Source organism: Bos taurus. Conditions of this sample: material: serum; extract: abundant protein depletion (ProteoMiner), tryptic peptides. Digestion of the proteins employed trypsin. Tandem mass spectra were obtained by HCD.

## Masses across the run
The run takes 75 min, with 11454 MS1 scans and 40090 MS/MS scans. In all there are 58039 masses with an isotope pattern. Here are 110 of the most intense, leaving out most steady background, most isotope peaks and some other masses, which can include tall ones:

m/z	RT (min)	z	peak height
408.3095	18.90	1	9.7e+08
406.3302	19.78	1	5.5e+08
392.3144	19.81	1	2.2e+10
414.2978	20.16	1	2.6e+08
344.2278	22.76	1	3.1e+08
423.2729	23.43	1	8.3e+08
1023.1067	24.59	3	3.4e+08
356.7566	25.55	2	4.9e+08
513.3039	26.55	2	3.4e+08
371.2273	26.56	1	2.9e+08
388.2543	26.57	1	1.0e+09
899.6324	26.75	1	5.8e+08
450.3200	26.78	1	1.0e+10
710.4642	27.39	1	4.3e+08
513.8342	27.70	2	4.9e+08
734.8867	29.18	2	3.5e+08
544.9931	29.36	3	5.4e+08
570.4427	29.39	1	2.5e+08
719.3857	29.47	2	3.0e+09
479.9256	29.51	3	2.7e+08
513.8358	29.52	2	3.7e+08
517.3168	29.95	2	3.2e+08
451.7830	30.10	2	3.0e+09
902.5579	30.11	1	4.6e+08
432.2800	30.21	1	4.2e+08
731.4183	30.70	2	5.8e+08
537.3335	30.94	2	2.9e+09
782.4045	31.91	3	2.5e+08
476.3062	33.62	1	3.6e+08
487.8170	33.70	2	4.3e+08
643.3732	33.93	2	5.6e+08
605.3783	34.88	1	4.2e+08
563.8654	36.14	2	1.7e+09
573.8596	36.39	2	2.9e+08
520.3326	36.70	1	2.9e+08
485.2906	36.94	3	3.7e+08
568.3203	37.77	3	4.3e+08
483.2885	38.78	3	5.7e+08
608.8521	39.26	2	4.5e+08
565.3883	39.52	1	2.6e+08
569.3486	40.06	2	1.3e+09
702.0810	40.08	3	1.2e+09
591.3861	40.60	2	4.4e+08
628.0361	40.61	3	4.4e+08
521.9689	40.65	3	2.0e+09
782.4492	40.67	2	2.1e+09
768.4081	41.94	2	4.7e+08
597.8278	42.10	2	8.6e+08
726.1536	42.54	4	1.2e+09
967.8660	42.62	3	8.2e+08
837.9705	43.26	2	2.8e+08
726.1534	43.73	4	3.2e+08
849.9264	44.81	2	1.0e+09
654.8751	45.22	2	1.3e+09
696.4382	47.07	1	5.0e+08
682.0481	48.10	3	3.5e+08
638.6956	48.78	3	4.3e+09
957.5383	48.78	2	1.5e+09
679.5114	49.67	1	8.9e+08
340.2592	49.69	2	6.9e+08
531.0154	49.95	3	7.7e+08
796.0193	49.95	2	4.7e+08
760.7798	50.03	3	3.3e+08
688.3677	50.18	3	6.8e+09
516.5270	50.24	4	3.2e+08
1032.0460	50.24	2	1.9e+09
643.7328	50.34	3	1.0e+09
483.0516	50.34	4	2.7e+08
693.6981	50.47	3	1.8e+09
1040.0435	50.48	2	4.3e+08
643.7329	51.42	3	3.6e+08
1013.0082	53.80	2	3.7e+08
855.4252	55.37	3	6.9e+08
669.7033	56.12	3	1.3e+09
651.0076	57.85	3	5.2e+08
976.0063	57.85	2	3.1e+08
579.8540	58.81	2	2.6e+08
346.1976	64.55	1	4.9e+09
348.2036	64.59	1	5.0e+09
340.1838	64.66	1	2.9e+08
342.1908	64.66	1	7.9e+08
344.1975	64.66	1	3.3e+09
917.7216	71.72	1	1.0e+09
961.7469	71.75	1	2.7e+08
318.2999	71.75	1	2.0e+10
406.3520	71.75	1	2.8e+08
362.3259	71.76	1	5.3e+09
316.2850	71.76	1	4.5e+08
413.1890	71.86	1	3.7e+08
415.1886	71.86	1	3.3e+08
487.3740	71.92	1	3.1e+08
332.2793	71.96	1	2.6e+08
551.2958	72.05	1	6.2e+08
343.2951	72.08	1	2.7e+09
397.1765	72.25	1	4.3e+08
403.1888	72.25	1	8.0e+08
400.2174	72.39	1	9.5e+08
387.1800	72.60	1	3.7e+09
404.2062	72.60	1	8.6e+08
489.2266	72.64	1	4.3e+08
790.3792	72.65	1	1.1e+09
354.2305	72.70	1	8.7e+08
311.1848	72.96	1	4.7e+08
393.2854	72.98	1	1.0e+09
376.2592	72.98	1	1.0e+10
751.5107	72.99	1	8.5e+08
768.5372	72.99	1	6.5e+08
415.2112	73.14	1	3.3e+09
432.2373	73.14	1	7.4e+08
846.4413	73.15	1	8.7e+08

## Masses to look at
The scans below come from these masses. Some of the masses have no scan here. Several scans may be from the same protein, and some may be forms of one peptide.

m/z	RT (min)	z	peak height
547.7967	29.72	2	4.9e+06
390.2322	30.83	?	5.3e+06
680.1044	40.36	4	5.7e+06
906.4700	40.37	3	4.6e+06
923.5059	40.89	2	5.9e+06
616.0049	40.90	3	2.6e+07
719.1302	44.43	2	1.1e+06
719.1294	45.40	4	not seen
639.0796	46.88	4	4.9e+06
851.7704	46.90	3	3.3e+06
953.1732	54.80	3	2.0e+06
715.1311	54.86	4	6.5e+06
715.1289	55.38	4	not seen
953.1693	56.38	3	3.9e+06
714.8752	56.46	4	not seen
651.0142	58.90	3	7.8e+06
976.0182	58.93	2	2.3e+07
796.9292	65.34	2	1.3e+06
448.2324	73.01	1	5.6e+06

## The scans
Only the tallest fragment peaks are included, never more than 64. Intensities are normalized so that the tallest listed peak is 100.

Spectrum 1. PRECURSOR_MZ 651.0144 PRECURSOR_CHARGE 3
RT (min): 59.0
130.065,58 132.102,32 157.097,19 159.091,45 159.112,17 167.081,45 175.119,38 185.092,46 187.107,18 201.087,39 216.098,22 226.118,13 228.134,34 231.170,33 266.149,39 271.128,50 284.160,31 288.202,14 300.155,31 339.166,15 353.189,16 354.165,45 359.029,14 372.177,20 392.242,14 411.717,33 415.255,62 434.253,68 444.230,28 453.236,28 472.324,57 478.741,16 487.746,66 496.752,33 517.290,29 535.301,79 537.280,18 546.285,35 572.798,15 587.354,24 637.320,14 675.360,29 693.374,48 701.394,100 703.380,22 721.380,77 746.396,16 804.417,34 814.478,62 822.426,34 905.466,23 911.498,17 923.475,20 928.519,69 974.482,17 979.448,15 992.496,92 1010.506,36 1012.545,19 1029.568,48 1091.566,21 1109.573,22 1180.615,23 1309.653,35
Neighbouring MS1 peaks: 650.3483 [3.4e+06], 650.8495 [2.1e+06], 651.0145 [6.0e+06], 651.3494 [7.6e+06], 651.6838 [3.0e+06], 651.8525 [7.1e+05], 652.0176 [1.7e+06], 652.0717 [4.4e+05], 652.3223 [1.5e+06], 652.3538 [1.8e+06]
Fragment assignments:
132.10  y1 +L
231.17  y2 +V
415.26  y4 +PS
434.25  b1 +(+304.21)-E
535.30  b2 +T
721.38  b3 +W
822.43  b4 +T
923.48  b5 +T
1010.51  b6 +S
1109.57  b7 +V
1180.62  b8 +A
1309.65  b9 +E
517.29  b2-H2O
804.42  b4-H2O
905.47  b5-H2O
992.50  b6-H2O
1091.57  b7-H2O
266.15  int PSV-H2O
284.16  int PSV
300.16  int VAE
159.09  imm(W)
Assignment: (+304.21)-ETWTTSVAEVQPSVL, 0.99
Protein: Prothrombin (F2, P00735, Bos taurus)

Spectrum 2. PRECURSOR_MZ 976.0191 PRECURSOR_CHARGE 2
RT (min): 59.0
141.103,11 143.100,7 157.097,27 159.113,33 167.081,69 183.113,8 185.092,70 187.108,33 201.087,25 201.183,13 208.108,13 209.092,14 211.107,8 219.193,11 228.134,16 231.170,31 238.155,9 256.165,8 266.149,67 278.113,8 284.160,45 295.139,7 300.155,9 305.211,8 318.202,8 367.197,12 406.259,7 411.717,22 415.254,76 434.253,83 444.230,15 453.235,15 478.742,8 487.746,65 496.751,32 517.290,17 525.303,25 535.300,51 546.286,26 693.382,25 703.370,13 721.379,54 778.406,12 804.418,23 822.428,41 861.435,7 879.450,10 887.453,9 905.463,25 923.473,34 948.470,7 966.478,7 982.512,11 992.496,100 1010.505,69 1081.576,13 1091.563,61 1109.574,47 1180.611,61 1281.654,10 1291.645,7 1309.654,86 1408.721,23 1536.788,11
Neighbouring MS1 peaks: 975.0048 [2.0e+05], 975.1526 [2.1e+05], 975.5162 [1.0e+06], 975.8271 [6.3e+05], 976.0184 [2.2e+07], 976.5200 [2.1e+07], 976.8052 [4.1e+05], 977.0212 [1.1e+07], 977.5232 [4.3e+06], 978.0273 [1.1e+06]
Same neutral mass as scan 1, at another charge and at about the same time. The peaks in common include that scan's b4, b5, b6, b7, b8, b9, y2 and y4.
Fragment assignments:
231.17  y2 +VL
318.20  y3 +S
415.25  y4 +P
434.25  b1 +(+304.21)-E
535.30  b2 +T
721.38  b3 +W
822.43  b4 +T
923.47  b5 +T
1010.51  b6 +S
1109.57  b7 +V
1180.61  b8 +A
1309.65  b9 +E
1408.72  b10 +V
1536.79  b11 +Q
525.30  y5-H2O
517.29  b2-H2O
703.37  b3-H2O
804.42  b4-H2O
905.46  b5-H2O
992.50  b6-H2O
1091.56  b7-H2O
1291.65  b9-H2O
406.26  a1
693.38  a3
982.51  a6
1081.58  a7
1281.65  a9
157.10  int PS-CO
159.11  int SV-CO
167.08  int PS-H2O
185.09  int PS
187.11  int SV
201.09  int AE
228.13  int VQ
266.15  int PSV-H2O
284.16  int PSV
300.16  int VAE
305.21  tag ion
Assignment: (+304.21)-ETWTTSVAEVQPSVL, 0.99
Protein: Prothrombin (F2, P00735, Bos taurus)

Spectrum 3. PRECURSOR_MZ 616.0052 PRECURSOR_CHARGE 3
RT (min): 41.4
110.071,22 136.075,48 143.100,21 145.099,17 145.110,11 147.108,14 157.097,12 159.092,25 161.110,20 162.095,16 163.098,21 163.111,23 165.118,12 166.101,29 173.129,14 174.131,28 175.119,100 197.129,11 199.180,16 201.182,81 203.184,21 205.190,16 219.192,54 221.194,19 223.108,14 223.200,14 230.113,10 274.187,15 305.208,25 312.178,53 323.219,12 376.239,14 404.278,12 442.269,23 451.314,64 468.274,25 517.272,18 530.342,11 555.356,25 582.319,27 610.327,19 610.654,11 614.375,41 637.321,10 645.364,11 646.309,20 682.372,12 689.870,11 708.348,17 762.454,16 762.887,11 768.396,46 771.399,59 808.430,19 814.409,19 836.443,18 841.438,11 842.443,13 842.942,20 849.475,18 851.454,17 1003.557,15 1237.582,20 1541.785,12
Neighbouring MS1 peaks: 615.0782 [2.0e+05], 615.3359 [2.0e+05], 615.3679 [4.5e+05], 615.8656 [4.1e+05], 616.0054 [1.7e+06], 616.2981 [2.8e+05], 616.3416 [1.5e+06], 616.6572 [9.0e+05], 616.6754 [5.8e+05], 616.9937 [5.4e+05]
Fragment assignments:
175.12  y1 +R
517.27  y4 +NLD
646.31  y5 +E
689.87  y8++ +NWK(+304.21)
468.27  b1 +(+304.21)-Y
582.32  b2 +N
768.40  b3 +W
836.44  b8++
610.33  precursor-NH3+++
136.08  imm(Y)
159.09  imm(W)
Assignment: (+304.21)-YNWK(+304.21)ENLDR, 0.99
Protein: Prothrombin (F2, P00735, Bos taurus)

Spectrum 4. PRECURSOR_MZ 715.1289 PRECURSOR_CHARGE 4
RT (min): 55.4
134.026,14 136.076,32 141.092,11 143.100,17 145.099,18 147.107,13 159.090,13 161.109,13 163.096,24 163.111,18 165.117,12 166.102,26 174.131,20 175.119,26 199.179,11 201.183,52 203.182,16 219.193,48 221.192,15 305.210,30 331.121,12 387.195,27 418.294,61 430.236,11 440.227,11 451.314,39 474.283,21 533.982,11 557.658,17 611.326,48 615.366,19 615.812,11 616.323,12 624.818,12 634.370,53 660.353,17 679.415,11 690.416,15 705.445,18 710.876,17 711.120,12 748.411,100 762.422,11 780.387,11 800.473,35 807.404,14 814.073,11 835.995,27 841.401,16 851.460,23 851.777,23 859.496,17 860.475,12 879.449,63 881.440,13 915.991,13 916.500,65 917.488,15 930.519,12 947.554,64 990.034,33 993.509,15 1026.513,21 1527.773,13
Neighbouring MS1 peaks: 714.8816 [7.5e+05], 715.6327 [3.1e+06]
Fragment assignments:
175.12  y1 +R
947.55  y6
474.28  y6++
690.42  y7++ +K[+304.2054]
800.47  y9++ +GY
533.98  y9+++
836.00  y10++ +A
557.66  y10+++
916.50  y11++ +C[+58.0055]
611.33  y11+++
990.03  y12++ +F
660.35  y12+++
780.39  y15+++ +DNM
814.07  y16+++ +T
418.29  b1 +[+304.2054]-I
634.37  b3 +TD
748.41  b4 +N
879.45  b5 +M
1026.51  b6 +F
930.52  y6-NH3
851.46  a5
710.88  precursor-NH3++++
331.12  int TDN
136.08  imm(Y)
305.21  tag ion
711.12  precursor-NH3++++ isotope
Assignment: [+304.2054]-ITDNMFC[+58.0055]AGYK[+304.2054]PGEGK[+304.2054]R, 0.90
Protein: Prothrombin (F2, P00735, Bos taurus)

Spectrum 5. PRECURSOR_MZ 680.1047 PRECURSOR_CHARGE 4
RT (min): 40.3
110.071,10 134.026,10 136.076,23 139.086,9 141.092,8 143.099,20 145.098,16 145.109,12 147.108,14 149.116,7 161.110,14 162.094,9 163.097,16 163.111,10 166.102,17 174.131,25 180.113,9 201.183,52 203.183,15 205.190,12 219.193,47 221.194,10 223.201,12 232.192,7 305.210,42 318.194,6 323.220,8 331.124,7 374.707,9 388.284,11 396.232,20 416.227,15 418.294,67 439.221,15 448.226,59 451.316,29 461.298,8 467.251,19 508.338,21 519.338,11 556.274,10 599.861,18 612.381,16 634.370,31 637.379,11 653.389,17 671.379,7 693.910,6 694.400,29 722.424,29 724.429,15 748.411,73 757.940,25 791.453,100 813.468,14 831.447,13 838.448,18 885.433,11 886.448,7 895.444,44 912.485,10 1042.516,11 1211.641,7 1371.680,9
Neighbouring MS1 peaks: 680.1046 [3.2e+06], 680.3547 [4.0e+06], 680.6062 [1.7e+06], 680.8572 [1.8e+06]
Relative to scan 4, this peptide measures about 140.10 Da lighter. Recurring here: that scan's b1, b3 and b4.
Fragment assignments:
451.32  y1 +K[+304.2054]
508.34  y2 +G
637.38  y3 +E
694.40  y4 +G
791.45  y5 +P
396.23  y5++
612.38  y6++ +K[+304.2054]
693.91  y7++ +Y
722.42  y8++ +G
757.94  y9++ +A
838.45  y10++ +C[+58.0055]
418.29  b1 +[+304.2054]-I
519.34  b2 +T
634.37  b3 +D
748.41  b4 +N
895.44  b5 +M[+15.9949]
1042.52  b6 +F
831.45  b5-CH4SO
331.12  int TDN
653.39  int GYK[+304.2054]
724.43  int AGYK[+304.2054]
136.08  imm(Y)
305.21  tag ion
Assignment: [+304.2054]-ITDNM[+15.9949]FC[+58.0055]AGYK[+304.2054]PGEGK[+304.2054], 0.90
Protein: Prothrombin (F2, P00735, Bos taurus)

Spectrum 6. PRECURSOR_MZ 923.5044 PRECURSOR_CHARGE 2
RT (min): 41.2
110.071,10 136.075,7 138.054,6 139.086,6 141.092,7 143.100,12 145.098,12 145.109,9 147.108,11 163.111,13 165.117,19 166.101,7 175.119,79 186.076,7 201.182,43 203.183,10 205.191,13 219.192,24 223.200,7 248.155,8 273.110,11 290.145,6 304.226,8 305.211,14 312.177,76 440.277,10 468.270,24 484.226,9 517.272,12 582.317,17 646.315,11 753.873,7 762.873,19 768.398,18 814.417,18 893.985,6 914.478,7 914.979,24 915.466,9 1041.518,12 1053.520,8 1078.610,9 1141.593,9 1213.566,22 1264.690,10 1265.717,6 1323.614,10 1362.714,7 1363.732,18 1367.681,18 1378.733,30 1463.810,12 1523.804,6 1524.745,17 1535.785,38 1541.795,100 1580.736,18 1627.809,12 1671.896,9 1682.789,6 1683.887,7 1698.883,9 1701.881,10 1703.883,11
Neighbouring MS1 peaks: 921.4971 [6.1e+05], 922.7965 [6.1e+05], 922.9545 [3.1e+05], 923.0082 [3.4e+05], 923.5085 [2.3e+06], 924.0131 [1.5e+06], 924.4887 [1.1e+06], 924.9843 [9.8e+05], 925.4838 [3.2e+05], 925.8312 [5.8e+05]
The same neutral mass as scan 3, at another charge and at about the same time. The peaks in common include that scan's b1, b2, b3, y1, y4 and y5.
Fragment assignments:
175.12  y1 +R
290.15  y2 +D
517.27  y4 +NL
646.32  y5 +E
1078.61  y6 +K(+304.21)
1264.69  y7 +W
1378.73  y8 +N
468.27  b1 +(+304.21)-Y
582.32  b2 +N
768.40  b3 +W
1671.90  b8
440.28  a1
914.98  precursor-NH3++
136.08  imm(Y)
305.21  tag ion
Assignment: (+304.21)-YNWK(+304.21)ENLDR, 0.99
Protein: Prothrombin (F2, P00735, Bos taurus)

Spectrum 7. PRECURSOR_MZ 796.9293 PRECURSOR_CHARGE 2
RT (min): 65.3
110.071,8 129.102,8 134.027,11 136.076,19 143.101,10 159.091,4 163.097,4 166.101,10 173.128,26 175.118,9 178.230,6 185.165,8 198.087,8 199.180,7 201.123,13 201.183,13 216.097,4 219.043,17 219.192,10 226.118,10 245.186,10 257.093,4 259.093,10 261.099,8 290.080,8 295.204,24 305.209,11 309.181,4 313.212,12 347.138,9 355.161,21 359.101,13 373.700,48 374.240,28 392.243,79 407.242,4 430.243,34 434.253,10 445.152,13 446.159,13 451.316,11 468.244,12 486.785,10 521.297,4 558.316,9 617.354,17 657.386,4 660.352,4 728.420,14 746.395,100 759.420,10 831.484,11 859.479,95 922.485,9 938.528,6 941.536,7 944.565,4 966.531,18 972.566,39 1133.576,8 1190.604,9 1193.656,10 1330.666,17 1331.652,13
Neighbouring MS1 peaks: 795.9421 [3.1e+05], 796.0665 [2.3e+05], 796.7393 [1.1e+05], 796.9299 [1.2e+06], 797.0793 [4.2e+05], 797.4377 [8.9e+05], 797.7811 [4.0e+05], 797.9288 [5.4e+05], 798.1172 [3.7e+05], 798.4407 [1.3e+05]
Fragment assignments:
245.19  y2 +LI
392.24  b1 +[+304.2054]-S
617.35  b3 +PQ
746.40  b4 +E
859.48  b5 +L
972.57  b6 +L
1133.58  b7 +C[+58.0055]
1190.60  b8 +G
1330.67  b10-H2O
1331.65  b10-NH3
831.48  a5
944.57  a6
198.09  int GAS-H2O
216.10  int GAS
290.08  int C[+58.0055]GA
355.16  int PQE
468.24  int PQEL
305.21  tag ion
Assignment: [+304.2054]-SPQELLC[+58.0055]GASLI, 0.90
Protein: Prothrombin (F2, P00735, Bos taurus)

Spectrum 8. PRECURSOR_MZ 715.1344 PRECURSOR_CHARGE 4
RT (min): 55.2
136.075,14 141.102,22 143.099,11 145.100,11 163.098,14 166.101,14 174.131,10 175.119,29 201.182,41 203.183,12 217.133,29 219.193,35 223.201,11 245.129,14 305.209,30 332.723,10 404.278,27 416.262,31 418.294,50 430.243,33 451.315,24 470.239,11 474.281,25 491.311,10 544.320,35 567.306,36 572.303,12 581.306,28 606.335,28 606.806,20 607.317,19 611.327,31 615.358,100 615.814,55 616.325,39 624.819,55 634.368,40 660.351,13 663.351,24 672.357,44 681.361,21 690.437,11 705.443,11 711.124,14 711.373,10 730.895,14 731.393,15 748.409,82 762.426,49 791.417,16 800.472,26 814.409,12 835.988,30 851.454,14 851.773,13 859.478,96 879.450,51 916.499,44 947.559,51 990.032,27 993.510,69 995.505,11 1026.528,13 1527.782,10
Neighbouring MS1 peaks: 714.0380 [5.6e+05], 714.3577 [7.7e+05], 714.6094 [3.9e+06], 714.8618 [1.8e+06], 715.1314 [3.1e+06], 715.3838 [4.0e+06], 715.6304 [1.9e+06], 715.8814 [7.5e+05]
The same precursor as scan 4 and at about the same time. Recurring here: that scan's y6, y6++, y9++, y10++, y11++, y11+++, y12++ and y12+++.
Fragment assignments:
175.12  y1 +R
332.72  y3++ +GK[+304.2054]
947.56  y6 +PGE
474.28  y6++
690.44  y7++ +K[+304.2054]
800.47  y9++ +GY
835.99  y10++ +A
916.50  y11++ +C[+58.0055]
611.33  y11+++
990.03  y12++ +F
660.35  y12+++
418.29  b1 +[+304.2054]-I
634.37  b3 +TD
748.41  b4 +N
879.45  b5 +M
1026.53  b6 +F
731.39  b4-NH3
995.51  b12-H2O++
851.45  a5
136.08  imm(Y)
305.21  tag ion
Assignment: [+304.2054]-ITDNMFC[+58.0055]AGYK[+304.2054]PGEGK[+304.2054]R, 0.90
Protein: Prothrombin (F2, P00735, Bos taurus)

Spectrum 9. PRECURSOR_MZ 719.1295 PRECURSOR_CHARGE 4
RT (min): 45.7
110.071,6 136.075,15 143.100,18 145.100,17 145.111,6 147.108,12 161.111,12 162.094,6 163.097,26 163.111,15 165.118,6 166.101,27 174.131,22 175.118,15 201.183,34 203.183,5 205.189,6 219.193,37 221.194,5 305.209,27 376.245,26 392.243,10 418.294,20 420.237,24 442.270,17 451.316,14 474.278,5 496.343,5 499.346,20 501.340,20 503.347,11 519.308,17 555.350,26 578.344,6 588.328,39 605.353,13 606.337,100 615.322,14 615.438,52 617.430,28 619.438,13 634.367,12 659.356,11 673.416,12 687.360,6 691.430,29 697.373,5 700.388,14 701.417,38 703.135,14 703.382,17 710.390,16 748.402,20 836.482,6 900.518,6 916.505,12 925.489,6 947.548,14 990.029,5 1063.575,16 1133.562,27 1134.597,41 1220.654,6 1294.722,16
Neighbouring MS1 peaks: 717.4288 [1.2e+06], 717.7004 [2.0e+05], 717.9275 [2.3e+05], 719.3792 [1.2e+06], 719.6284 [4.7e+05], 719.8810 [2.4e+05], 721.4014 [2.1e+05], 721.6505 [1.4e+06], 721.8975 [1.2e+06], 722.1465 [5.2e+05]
Against scan 8, the neutral mass is about 15.98 Da heavier. Shared peaks include scan 8's b1, b3, b4, y1, y6, y6++, y11++ and y12++.
Fragment assignments:
175.12  y1 +R
947.55  y6
474.28  y6++
916.51  y11++
990.03  y12++ +F
418.29  b1 +[+304.2054]-I
634.37  b3 +TD
748.40  b4 +N
501.34  b2-H2O
136.08  imm(Y)
305.21  tag ion
Assignment: [+304.2054]-ITDNM[+15.9949]FC[+58.0055]AGYK[+304.2054]PGEGK[+304.2054]R, 0.90
Protein: Prothrombin (F2, P00735, Bos taurus)

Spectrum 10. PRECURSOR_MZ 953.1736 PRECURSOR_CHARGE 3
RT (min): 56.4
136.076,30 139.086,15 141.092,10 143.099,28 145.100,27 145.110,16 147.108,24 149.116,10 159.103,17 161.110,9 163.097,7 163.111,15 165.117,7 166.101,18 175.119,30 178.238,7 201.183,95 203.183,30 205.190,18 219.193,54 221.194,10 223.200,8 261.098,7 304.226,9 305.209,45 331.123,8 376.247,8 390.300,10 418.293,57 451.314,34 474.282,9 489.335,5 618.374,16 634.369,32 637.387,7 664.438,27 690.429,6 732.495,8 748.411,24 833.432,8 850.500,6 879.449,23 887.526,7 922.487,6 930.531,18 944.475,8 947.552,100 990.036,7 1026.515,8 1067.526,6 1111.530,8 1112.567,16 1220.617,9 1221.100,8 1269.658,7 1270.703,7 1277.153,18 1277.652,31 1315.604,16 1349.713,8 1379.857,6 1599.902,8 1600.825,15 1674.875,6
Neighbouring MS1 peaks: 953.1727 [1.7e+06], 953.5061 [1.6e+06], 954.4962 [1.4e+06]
Same neutral mass as scan 8, in a different charge state. The peaks in common include that scan's b4, b5, b6, y1, y6, y6++, y7++ and y12++.
Fragment assignments:
175.12  y1 +R
664.44  y3 +GK[+304.2054]
850.50  y5 +GE
947.55  y6 +P
474.28  y6++
1379.86  y7 +K[+304.2054]
690.43  y7++
990.04  y12++
1112.57  y14++ +NM
1220.62  y16++ +TD
418.29  b1 +[+304.2054]-I
634.37  b3 +TD
748.41  b4 +N
879.45  b5 +M
1026.52  b6 +F
1315.60  b9 +C[+58.0055]AG
930.53  y6-NH3
390.30  a1
331.12  int TDN
136.08  imm(Y)
305.21  tag ion
Assignment: [+304.2054]-ITDNMFC[+58.0055]AGYK[+304.2054]PGEGK[+304.2054]R, 0.90
Protein: Prothrombin (F2, P00735, Bos taurus)

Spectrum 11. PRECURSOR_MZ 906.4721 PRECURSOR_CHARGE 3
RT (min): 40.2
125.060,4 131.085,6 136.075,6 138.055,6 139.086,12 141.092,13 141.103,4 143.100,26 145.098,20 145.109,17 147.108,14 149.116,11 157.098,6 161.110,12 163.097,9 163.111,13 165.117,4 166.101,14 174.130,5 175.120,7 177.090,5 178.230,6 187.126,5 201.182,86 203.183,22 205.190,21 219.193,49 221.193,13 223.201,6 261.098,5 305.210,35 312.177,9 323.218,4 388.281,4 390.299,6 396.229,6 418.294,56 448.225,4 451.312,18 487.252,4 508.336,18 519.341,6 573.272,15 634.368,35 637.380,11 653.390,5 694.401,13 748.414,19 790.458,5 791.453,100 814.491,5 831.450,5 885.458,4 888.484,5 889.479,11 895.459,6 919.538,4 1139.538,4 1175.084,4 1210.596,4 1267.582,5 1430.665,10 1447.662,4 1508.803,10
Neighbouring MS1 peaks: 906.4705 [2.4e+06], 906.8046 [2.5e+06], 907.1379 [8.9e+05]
The same neutral mass as scan 5, in a different charge state and at about the same time. Recurring here: that scan's b3, b4, y1, y2, y3, y4, y5 and y5++.
Fragment assignments:
451.31  y1 +K[+304.2054]
508.34  y2 +G
637.38  y3 +E
694.40  y4 +G
791.45  y5 +P
396.23  y5++
418.29  b1 +[+304.2054]-I
519.34  b2 +T
634.37  b3 +D
748.41  b4 +N
831.45  b5-CH4SO
1267.58  b9-CH4SO
390.30  a1
653.39  int GYK[+304.2054]
136.08  imm(Y)
305.21  tag ion
Assignment: [+304.2054]-ITDNM[+15.9949]FC[+58.0055]AGYK[+304.2054]PGEGK[+304.2054], 0.90
Protein: Prothrombin (F2, P00735, Bos taurus)

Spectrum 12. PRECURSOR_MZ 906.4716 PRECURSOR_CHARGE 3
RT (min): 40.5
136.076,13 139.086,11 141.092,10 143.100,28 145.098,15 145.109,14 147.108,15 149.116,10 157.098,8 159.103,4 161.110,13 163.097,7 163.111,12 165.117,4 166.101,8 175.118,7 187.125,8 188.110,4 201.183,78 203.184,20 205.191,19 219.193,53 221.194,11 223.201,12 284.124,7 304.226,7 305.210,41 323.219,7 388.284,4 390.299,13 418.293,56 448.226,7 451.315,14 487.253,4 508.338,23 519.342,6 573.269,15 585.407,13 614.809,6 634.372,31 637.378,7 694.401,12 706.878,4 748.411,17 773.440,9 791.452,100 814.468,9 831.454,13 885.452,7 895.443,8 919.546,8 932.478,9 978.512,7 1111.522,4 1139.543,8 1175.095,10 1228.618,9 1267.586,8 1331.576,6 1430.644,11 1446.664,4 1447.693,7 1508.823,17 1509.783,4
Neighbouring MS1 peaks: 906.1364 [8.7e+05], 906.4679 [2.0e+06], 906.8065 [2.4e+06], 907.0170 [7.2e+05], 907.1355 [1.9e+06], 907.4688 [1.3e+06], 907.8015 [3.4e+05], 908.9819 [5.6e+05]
Same precursor as scan 11 and at about the same time. Recurring here: that scan's b2, b3, b4, y1, y2, y3, y4 and y5.
Fragment assignments:
451.32  y1 +K[+304.2054]
508.34  y2 +G
637.38  y3 +E
694.40  y4 +G
791.45  y5 +P
418.29  b1 +[+304.2054]-I
519.34  b2 +T
634.37  b3 +D
748.41  b4 +N
895.44  b5 +M[+15.9949]
1331.58  b9
773.44  y5-H2O
978.51  b6-CH4SO
1267.59  b9-CH4SO
1430.64  b10-CH4SO
390.30  a1
284.12  int PGE
136.08  imm(Y)
305.21  tag ion
Assignment: [+304.2054]-ITDNM[+15.9949]FC[+58.0055]AGYK[+304.2054]PGEGK[+304.2054], 0.90
Protein: Prothrombin (F2, P00735, Bos taurus)

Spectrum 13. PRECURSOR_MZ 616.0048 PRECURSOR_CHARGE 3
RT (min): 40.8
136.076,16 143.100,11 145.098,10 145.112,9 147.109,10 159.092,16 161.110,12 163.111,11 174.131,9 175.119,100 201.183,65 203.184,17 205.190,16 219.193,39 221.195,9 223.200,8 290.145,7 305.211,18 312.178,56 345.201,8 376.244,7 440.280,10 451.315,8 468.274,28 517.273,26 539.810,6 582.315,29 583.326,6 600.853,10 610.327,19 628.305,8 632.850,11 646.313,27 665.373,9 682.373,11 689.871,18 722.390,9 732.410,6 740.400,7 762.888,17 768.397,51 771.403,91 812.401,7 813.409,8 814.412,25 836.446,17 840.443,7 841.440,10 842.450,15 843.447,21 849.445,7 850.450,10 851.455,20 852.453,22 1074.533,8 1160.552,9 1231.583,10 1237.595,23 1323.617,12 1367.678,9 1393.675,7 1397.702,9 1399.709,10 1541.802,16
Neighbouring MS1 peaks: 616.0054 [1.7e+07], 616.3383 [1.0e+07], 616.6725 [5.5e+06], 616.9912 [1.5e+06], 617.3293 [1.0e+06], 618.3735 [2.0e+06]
The same precursor as scan 3. Recurring here: that scan's b1, b2, b3, b8++, y1, y4, y5 and y8++.
Fragment assignments:
175.12  y1 +R
290.15  y2 +D
517.27  y4 +NL
646.31  y5 +E
539.81  y6++ +K(+304.21)
632.85  y7++ +W
689.87  y8++ +N
468.27  b1 +(+304.21)-Y
582.32  b2 +N
768.40  b3 +W
600.85  b4++ +K(+304.21)
665.37  b5++ +E
722.39  b6++ +N
836.45  b8++ +LD
628.31  y5-H2O
440.28  a1
740.40  a3
610.33  precursor-NH3+++
136.08  imm(Y)
159.09  imm(W)
305.21  tag ion
Assignment: (+304.21)-YNWK(+304.21)ENLDR, 0.99
Protein: Prothrombin (F2, P00735, Bos taurus)

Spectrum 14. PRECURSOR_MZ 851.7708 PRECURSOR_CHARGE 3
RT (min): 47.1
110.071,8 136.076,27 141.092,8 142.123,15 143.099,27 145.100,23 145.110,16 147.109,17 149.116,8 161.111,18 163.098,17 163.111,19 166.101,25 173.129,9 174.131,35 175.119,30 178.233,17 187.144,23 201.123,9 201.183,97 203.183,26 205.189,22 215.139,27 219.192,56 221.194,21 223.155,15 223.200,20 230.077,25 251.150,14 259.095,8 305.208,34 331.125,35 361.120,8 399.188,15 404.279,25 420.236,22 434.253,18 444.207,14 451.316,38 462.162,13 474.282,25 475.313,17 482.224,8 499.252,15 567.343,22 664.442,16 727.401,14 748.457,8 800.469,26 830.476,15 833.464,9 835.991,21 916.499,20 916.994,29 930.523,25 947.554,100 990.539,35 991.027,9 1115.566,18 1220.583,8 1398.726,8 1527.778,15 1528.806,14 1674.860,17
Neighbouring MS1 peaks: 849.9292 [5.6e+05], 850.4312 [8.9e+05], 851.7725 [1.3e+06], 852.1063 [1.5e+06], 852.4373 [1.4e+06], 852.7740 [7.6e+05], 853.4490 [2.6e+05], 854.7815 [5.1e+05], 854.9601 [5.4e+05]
Relative to scan 4, the neutral mass is about 304.20 Da lighter. Recurring here: that scan's y1, y6, y6++, y9++, y10++ and y11++. Shifted by that mass: scan 4's b4 to 444.21.
Fragment assignments:
175.12  y1 +R
664.44  y3 +GK[+304.2054]
947.55  y6 +PGE
474.28  y6++
800.47  y9++ +GYK[+304.2054]
835.99  y10++ +A
916.50  y11++ +C[+58.0055]
215.14  b2 +IT
444.21  b4 +DN
930.52  y6-NH3
187.14  a2
331.13  int TDN
462.16  int TDNM
136.08  imm(Y)
916.99  y11++ isotope
Assignment: ITDNMFC[+58.0055]AGYK[+304.2054]PGEGK[+304.2054]R, 0.90
Protein: Prothrombin (F2, P00735, Bos taurus)

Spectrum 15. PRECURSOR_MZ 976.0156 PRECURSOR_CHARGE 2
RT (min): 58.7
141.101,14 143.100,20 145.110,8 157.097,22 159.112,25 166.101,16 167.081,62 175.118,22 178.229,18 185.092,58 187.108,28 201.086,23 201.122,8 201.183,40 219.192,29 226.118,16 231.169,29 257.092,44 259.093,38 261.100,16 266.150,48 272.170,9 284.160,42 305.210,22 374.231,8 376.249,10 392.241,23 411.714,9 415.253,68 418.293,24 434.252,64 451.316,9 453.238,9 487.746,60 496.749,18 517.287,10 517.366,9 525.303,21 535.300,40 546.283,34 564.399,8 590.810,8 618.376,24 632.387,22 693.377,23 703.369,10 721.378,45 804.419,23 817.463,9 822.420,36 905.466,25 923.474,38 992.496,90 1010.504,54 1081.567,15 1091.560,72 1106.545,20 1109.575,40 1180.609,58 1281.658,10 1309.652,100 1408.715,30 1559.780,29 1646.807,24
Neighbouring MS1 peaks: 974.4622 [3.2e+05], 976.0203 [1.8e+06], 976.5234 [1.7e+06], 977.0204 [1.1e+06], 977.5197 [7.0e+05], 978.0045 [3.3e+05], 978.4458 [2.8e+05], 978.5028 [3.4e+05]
The same neutral mass as scan 1, at another charge and at about the same time. The peaks in common include scan 1's b4, b5, b6, b7, b8, b9, y2 and y4.
Fragment assignments:
231.17  y2 +VL
415.25  y4 +PS
434.25  b1 +(+304.21)-E
535.30  b2 +T
721.38  b3 +W
822.42  b4 +T
923.47  b5 +T
1010.50  b6 +S
1109.58  b7 +V
1180.61  b8 +A
1309.65  b9 +E
1408.72  b10 +V
525.30  y5-H2O
517.29  b2-H2O
703.37  b3-H2O
804.42  b4-H2O
905.47  b5-H2O
992.50  b6-H2O
1091.56  b7-H2O
1281.66  a9
157.10  int PS-CO
159.11  int SV-CO
167.08  int PS-H2O
185.09  int PS
187.11  int SV
201.09  int AE
226.12  int QP
266.15  int PSV-H2O
284.16  int PSV
305.21  tag ion
Assignment: (+304.21)-ETWTTSVAEVQPSVL, 0.99
Protein: Prothrombin (F2, P00735, Bos taurus)

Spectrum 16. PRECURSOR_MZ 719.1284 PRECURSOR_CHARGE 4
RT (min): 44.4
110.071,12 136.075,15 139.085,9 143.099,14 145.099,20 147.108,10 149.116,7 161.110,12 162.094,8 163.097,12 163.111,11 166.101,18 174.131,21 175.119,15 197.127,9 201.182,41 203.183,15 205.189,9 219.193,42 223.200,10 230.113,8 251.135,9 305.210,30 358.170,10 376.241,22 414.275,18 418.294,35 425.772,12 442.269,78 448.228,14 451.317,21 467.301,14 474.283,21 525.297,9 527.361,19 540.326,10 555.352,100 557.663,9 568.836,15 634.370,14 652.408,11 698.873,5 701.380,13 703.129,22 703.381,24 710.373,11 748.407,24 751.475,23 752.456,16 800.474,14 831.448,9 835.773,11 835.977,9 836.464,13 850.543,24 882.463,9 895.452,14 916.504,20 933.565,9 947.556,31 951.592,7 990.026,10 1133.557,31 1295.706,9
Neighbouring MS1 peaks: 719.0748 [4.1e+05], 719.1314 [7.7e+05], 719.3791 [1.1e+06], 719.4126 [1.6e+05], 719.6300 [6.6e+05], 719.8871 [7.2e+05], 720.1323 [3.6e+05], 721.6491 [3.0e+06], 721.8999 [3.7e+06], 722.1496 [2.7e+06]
The same precursor as scan 9. Recurring here: scan 9's b1, b3, b4, y1, y6, y6++, y11++ and y12++.
Fragment assignments:
175.12  y1 +R
947.56  y6
474.28  y6++
800.47  y9++ +GYK[+304.2054]
557.66  y10+++ +A
916.50  y11++ +C[+58.0055]
990.03  y12++ +F
418.29  b1 +[+304.2054]-I
634.37  b3 +TD
748.41  b4 +N
895.45  b5 +M[+15.9949]
831.45  b5-CH4SO
703.13  precursor-CH4SO++++
136.08  imm(Y)
305.21  tag ion
703.38  precursor-CH4SO++++ isotope
Assignment: [+304.2054]-ITDNM[+15.9949]FC[+58.0055]AGYK[+304.2054]PGEGK[+304.2054]R, 0.90
Protein: Prothrombin (F2, P00735, Bos taurus)

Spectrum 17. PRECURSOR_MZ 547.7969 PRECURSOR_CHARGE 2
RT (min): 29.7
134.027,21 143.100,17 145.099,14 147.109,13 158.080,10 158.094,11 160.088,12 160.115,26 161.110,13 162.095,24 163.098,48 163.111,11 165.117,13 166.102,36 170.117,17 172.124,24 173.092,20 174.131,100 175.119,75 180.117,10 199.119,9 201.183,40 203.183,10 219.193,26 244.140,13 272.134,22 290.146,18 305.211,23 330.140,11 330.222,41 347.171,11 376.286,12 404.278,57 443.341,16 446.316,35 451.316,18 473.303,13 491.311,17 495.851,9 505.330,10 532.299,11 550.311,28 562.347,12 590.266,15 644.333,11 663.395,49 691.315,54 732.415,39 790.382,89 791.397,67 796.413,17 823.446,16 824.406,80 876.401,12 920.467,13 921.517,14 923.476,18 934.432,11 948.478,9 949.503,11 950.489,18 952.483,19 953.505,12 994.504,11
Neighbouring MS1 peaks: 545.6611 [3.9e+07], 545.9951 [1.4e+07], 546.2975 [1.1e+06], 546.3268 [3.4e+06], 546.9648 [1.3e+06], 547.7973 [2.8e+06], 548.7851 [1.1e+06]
Fragment assignments:
175.12  y1 +R
290.15  y2 +N(+0.98)
347.17  y3 +G
590.27  y5 +GW
691.32  y6 +T
404.28  b1 +(+304.21)-V
505.33  b2 +T
562.35  b3 +G
920.47  b6 +WGN(+0.98)
158.09  y1-NH3
272.13  y2-H2O
330.14  y3-NH3
376.29  a1
305.21  tag ion
Assignment: (+304.21)-VTGWGN(+0.98)R, 0.98
Protein: Prothrombin (F2, P00735, Bos taurus)

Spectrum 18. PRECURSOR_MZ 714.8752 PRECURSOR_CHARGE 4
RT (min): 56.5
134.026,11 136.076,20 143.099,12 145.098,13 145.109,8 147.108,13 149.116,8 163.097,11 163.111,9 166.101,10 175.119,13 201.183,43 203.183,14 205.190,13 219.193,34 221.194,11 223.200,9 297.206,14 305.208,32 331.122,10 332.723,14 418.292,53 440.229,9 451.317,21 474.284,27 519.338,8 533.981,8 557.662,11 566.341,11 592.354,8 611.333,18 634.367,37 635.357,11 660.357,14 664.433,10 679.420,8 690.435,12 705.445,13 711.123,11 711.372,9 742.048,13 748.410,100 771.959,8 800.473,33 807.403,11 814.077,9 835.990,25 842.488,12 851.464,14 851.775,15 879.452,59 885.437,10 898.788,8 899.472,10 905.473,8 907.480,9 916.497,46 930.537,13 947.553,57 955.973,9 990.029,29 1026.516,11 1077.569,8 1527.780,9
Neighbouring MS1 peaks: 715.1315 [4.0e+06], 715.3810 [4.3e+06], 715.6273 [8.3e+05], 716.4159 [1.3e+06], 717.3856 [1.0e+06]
Fragment assignments:
175.12  y1 +R
664.43  y3 +GK[+304.2054]
332.72  y3++
947.55  y6 +PGE
474.28  y6++
690.44  y7++ +K[+304.2054]
771.96  y8++ +Y
800.47  y9++ +G
533.98  y9+++
835.99  y10++ +A
557.66  y10+++
916.50  y11++ +C[+58.0055]
611.33  y11+++
990.03  y12++ +F
660.36  y12+++
418.29  b1 +[+304.2054]-I
519.34  b2 +T
634.37  b3 +D
930.54  y6-NH3
907.48  y11-H2O++
136.08  imm(Y)
305.21  tag ion
Assignment: [+304.2054]-ITDN[-17.0265]M[+15.9949]FC[+58.0055]AGYK[+304.2054]PGEGK[+304.2054]R, 0.30
Protein: Prothrombin (F2, P00735, Bos taurus), if the peptide is right

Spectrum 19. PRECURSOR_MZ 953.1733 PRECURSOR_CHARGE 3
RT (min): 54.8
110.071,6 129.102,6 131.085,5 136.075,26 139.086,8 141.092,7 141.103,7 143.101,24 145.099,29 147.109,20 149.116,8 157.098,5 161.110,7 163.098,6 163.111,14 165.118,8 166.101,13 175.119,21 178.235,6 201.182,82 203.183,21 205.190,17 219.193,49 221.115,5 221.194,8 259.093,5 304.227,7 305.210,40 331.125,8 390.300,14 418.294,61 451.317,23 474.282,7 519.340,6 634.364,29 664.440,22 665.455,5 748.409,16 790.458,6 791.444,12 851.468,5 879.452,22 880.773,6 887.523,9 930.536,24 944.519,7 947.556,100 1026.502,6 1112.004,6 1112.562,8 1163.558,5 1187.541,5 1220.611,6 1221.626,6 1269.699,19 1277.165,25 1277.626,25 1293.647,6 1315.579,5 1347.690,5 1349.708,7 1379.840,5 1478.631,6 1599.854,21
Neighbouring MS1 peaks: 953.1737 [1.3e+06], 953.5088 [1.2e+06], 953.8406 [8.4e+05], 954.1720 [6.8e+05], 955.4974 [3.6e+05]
Same precursor as scan 10, but 2 min earlier. Shared peaks include that scan's b9, y1, y3, y6, y6++, y7, y14++ and y16++.
Fragment assignments:
175.12  y1 +R
664.44  y3 +GK[+304.2054]
947.56  y6 +PGE
474.28  y6++
1379.84  y7 +K[+304.2054]
1112.56  y14++
1220.61  y16++ +TD
418.29  b1 +[+304.2054]-I
519.34  b2 +T
634.36  b3 +D
748.41  b4 +N
879.45  b5 +M
1026.50  b6 +F
1187.54  b7 +C[+58.0055]
1315.58  b9 +AG
1478.63  b10 +Y
930.54  y6-NH3
390.30  a1
331.13  int TDN
136.08  imm(Y)
305.21  tag ion
Assignment: [+304.2054]-ITDNMFC[+58.0055]AGYK[+304.2054]PGEGK[+304.2054]R, 0.90
Protein: Prothrombin (F2, P00735, Bos taurus)

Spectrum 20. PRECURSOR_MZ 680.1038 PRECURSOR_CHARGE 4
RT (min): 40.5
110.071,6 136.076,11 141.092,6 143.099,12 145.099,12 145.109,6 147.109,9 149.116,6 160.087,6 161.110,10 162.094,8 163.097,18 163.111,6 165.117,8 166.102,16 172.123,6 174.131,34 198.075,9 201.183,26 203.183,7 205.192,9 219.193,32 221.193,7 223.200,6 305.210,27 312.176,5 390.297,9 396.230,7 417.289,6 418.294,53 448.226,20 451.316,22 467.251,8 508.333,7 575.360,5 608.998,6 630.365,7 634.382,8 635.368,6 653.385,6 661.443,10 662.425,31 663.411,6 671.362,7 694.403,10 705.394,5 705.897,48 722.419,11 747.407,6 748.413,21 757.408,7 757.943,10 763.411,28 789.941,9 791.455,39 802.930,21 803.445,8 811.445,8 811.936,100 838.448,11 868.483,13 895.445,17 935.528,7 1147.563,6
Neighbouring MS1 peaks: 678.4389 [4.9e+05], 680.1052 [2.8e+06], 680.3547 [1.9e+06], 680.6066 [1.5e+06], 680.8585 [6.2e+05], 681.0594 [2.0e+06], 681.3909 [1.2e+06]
The same precursor as scan 5 and at about the same time. The peaks in common include that scan's y1, y2, y4, y5, y5++, y8++, y9++ and y10++.
Fragment assignments:
451.32  y1 +K[+304.2054]
508.33  y2 +G
694.40  y4 +GE
791.46  y5 +P
396.23  y5++
722.42  y8++ +GYK[+304.2054]
757.94  y9++ +A
838.45  y10++ +C[+58.0055]
418.29  b1 +[+304.2054]-I
748.41  b4 +TDN
895.45  b5 +M[+15.9949]
390.30  a1
136.08  imm(Y)
305.21  tag ion
Assignment: [+304.2054]-ITDNM[+15.9949]FC[+58.0055]AGYK[+304.2054]PGEGK[+304.2054], 0.90
Protein: Prothrombin (F2, P00735, Bos taurus)

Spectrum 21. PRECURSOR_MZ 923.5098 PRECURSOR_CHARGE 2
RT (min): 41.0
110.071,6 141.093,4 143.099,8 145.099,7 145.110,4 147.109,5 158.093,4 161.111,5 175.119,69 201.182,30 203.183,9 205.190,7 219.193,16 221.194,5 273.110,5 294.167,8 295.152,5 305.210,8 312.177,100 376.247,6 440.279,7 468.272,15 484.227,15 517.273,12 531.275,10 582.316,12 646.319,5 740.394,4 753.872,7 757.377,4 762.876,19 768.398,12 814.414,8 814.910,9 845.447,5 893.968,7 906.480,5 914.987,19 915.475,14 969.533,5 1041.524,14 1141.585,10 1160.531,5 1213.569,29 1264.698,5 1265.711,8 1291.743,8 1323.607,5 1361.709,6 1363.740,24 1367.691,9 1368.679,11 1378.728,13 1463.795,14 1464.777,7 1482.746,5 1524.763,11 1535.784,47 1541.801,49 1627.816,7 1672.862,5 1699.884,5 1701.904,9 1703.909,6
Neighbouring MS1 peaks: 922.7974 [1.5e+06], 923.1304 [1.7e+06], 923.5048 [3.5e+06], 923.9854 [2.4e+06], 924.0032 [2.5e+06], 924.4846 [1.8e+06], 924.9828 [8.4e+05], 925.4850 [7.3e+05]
Same precursor as scan 6 and at about the same time. Shared peaks include that scan's b1, b2, b3, y1, y4, y5, y7 and y8.
Fragment assignments:
175.12  y1 +R
517.27  y4 +NLD
646.32  y5 +E
1264.70  y7 +WK(+304.21)
1378.73  y8 +N
468.27  b1 +(+304.21)-Y
582.32  b2 +N
768.40  b3 +W
158.09  y1-NH3
1361.71  y8-NH3
440.28  a1
740.39  a3
914.99  precursor-NH3++
305.21  tag ion
1265.71  y7 isotope
Assignment: (+304.21)-YNWK(+304.21)ENLDR, 0.90
Protein: Prothrombin (F2, P00735, Bos taurus)

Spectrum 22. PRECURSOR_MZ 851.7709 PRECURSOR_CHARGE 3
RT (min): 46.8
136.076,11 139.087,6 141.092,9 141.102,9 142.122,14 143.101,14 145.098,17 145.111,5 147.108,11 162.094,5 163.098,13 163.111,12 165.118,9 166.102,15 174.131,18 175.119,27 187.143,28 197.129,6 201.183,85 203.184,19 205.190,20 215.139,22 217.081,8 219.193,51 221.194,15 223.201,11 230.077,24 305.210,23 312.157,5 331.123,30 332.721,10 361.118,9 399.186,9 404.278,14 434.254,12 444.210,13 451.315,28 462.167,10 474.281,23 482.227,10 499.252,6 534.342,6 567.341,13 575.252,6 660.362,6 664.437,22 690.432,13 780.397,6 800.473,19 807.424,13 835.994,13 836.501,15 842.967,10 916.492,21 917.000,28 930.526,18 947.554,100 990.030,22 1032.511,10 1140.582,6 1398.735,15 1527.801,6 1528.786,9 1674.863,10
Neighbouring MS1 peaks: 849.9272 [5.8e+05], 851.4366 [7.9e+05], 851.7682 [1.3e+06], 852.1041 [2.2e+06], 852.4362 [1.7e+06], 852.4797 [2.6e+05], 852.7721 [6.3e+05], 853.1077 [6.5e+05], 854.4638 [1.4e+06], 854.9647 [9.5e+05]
Same precursor as scan 14 and at about the same time. Recurring here: that scan's b4, y1, y3, y6, y6++, y9++, y10++ and y11++.
Fragment assignments:
175.12  y1 +R
664.44  y3 +GK[+304.2054]
332.72  y3++
947.55  y6 +PGE
474.28  y6++
690.43  y7++ +K[+304.2054]
800.47  y9++ +GY
835.99  y10++ +A
916.49  y11++ +C[+58.0055]
990.03  y12++ +F
780.40  y15+++ +DNM
215.14  b2 +IT
444.21  b4 +DN
575.25  b5 +M
930.53  y6-NH3
197.13  b2-H2O
312.16  b3-H2O
187.14  a2
331.12  int TDN
361.12  int DNM
462.17  int TDNM
136.08  imm(Y)
305.21  tag ion
836.50  y10++ isotope
917.00  y11++ isotope
Assignment: ITDNMFC[+58.0055]AGYK[+304.2054]PGEGK[+304.2054]R, 0.90
Protein: Prothrombin (F2, P00735, Bos taurus)

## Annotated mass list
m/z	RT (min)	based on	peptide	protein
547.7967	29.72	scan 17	(+304.21)-VTGWGN(+0.98)R	F2
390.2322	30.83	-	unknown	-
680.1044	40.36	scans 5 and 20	[+304.2054]-ITDNM[+15.9949]FC[+58.0055]AGYK[+304.2054]PGEGK[+304.2054]	F2
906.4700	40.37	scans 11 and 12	[+304.2054]-ITDNM[+15.9949]FC[+58.0055]AGYK[+304.2054]PGEGK[+304.2054]	F2
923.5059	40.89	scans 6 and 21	(+304.21)-YNWK(+304.21)ENLDR	F2
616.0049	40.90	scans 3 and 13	(+304.21)-YNWK(+304.21)ENLDR	F2
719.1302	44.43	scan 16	[+304.2054]-ITDNM[+15.9949]FC[+58.0055]AGYK[+304.2054]PGEGK[+304.2054]R	F2
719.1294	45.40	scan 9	[+304.2054]-ITDNM[+15.9949]FC[+58.0055]AGYK[+304.2054]PGEGK[+304.2054]R	F2
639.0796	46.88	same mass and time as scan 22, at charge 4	ITDNMFC[+58.0055]AGYK[+304.2054]PGEGK[+304.2054]R	F2
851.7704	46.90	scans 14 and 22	ITDNMFC[+58.0055]AGYK[+304.2054]PGEGK[+304.2054]R	F2
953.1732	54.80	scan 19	[+304.2054]-ITDNMFC[+58.0055]AGYK[+304.2054]PGEGK[+304.2054]R	F2
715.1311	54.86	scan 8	[+304.2054]-ITDNMFC[+58.0055]AGYK[+304.2054]PGEGK[+304.2054]R	F2
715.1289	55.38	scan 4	[+304.2054]-ITDNMFC[+58.0055]AGYK[+304.2054]PGEGK[+304.2054]R	F2
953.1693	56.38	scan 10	[+304.2054]-ITDNMFC[+58.0055]AGYK[+304.2054]PGEGK[+304.2054]R	F2
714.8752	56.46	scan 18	[+304.2054]-ITDN[-17.0265]M[+15.9949]FC[+58.0055]AGYK[+304.2054]PGEGK[+304.2054]R (only a guess)	F2, if the peptide is right
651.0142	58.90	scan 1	(+304.21)-ETWTTSVAEVQPSVL	F2
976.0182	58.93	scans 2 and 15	(+304.21)-ETWTTSVAEVQPSVL	F2
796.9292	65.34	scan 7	[+304.2054]-SPQELLC[+58.0055]GASLI	F2
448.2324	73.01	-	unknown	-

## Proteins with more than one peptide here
- Scans 1, 2, 3, 4, 5, 6, 7, 8, 9, 10, 11, 12, 13, 14, 15, 16, 17, 19, 20, 21 and 22: 6 peptides of Prothrombin (F2, P00735, Bos taurus). These scans cover residues 388-399, 456-464, 504-510, 512-526 and 547-563 of its 625 residues. Scan 18 may belong here too.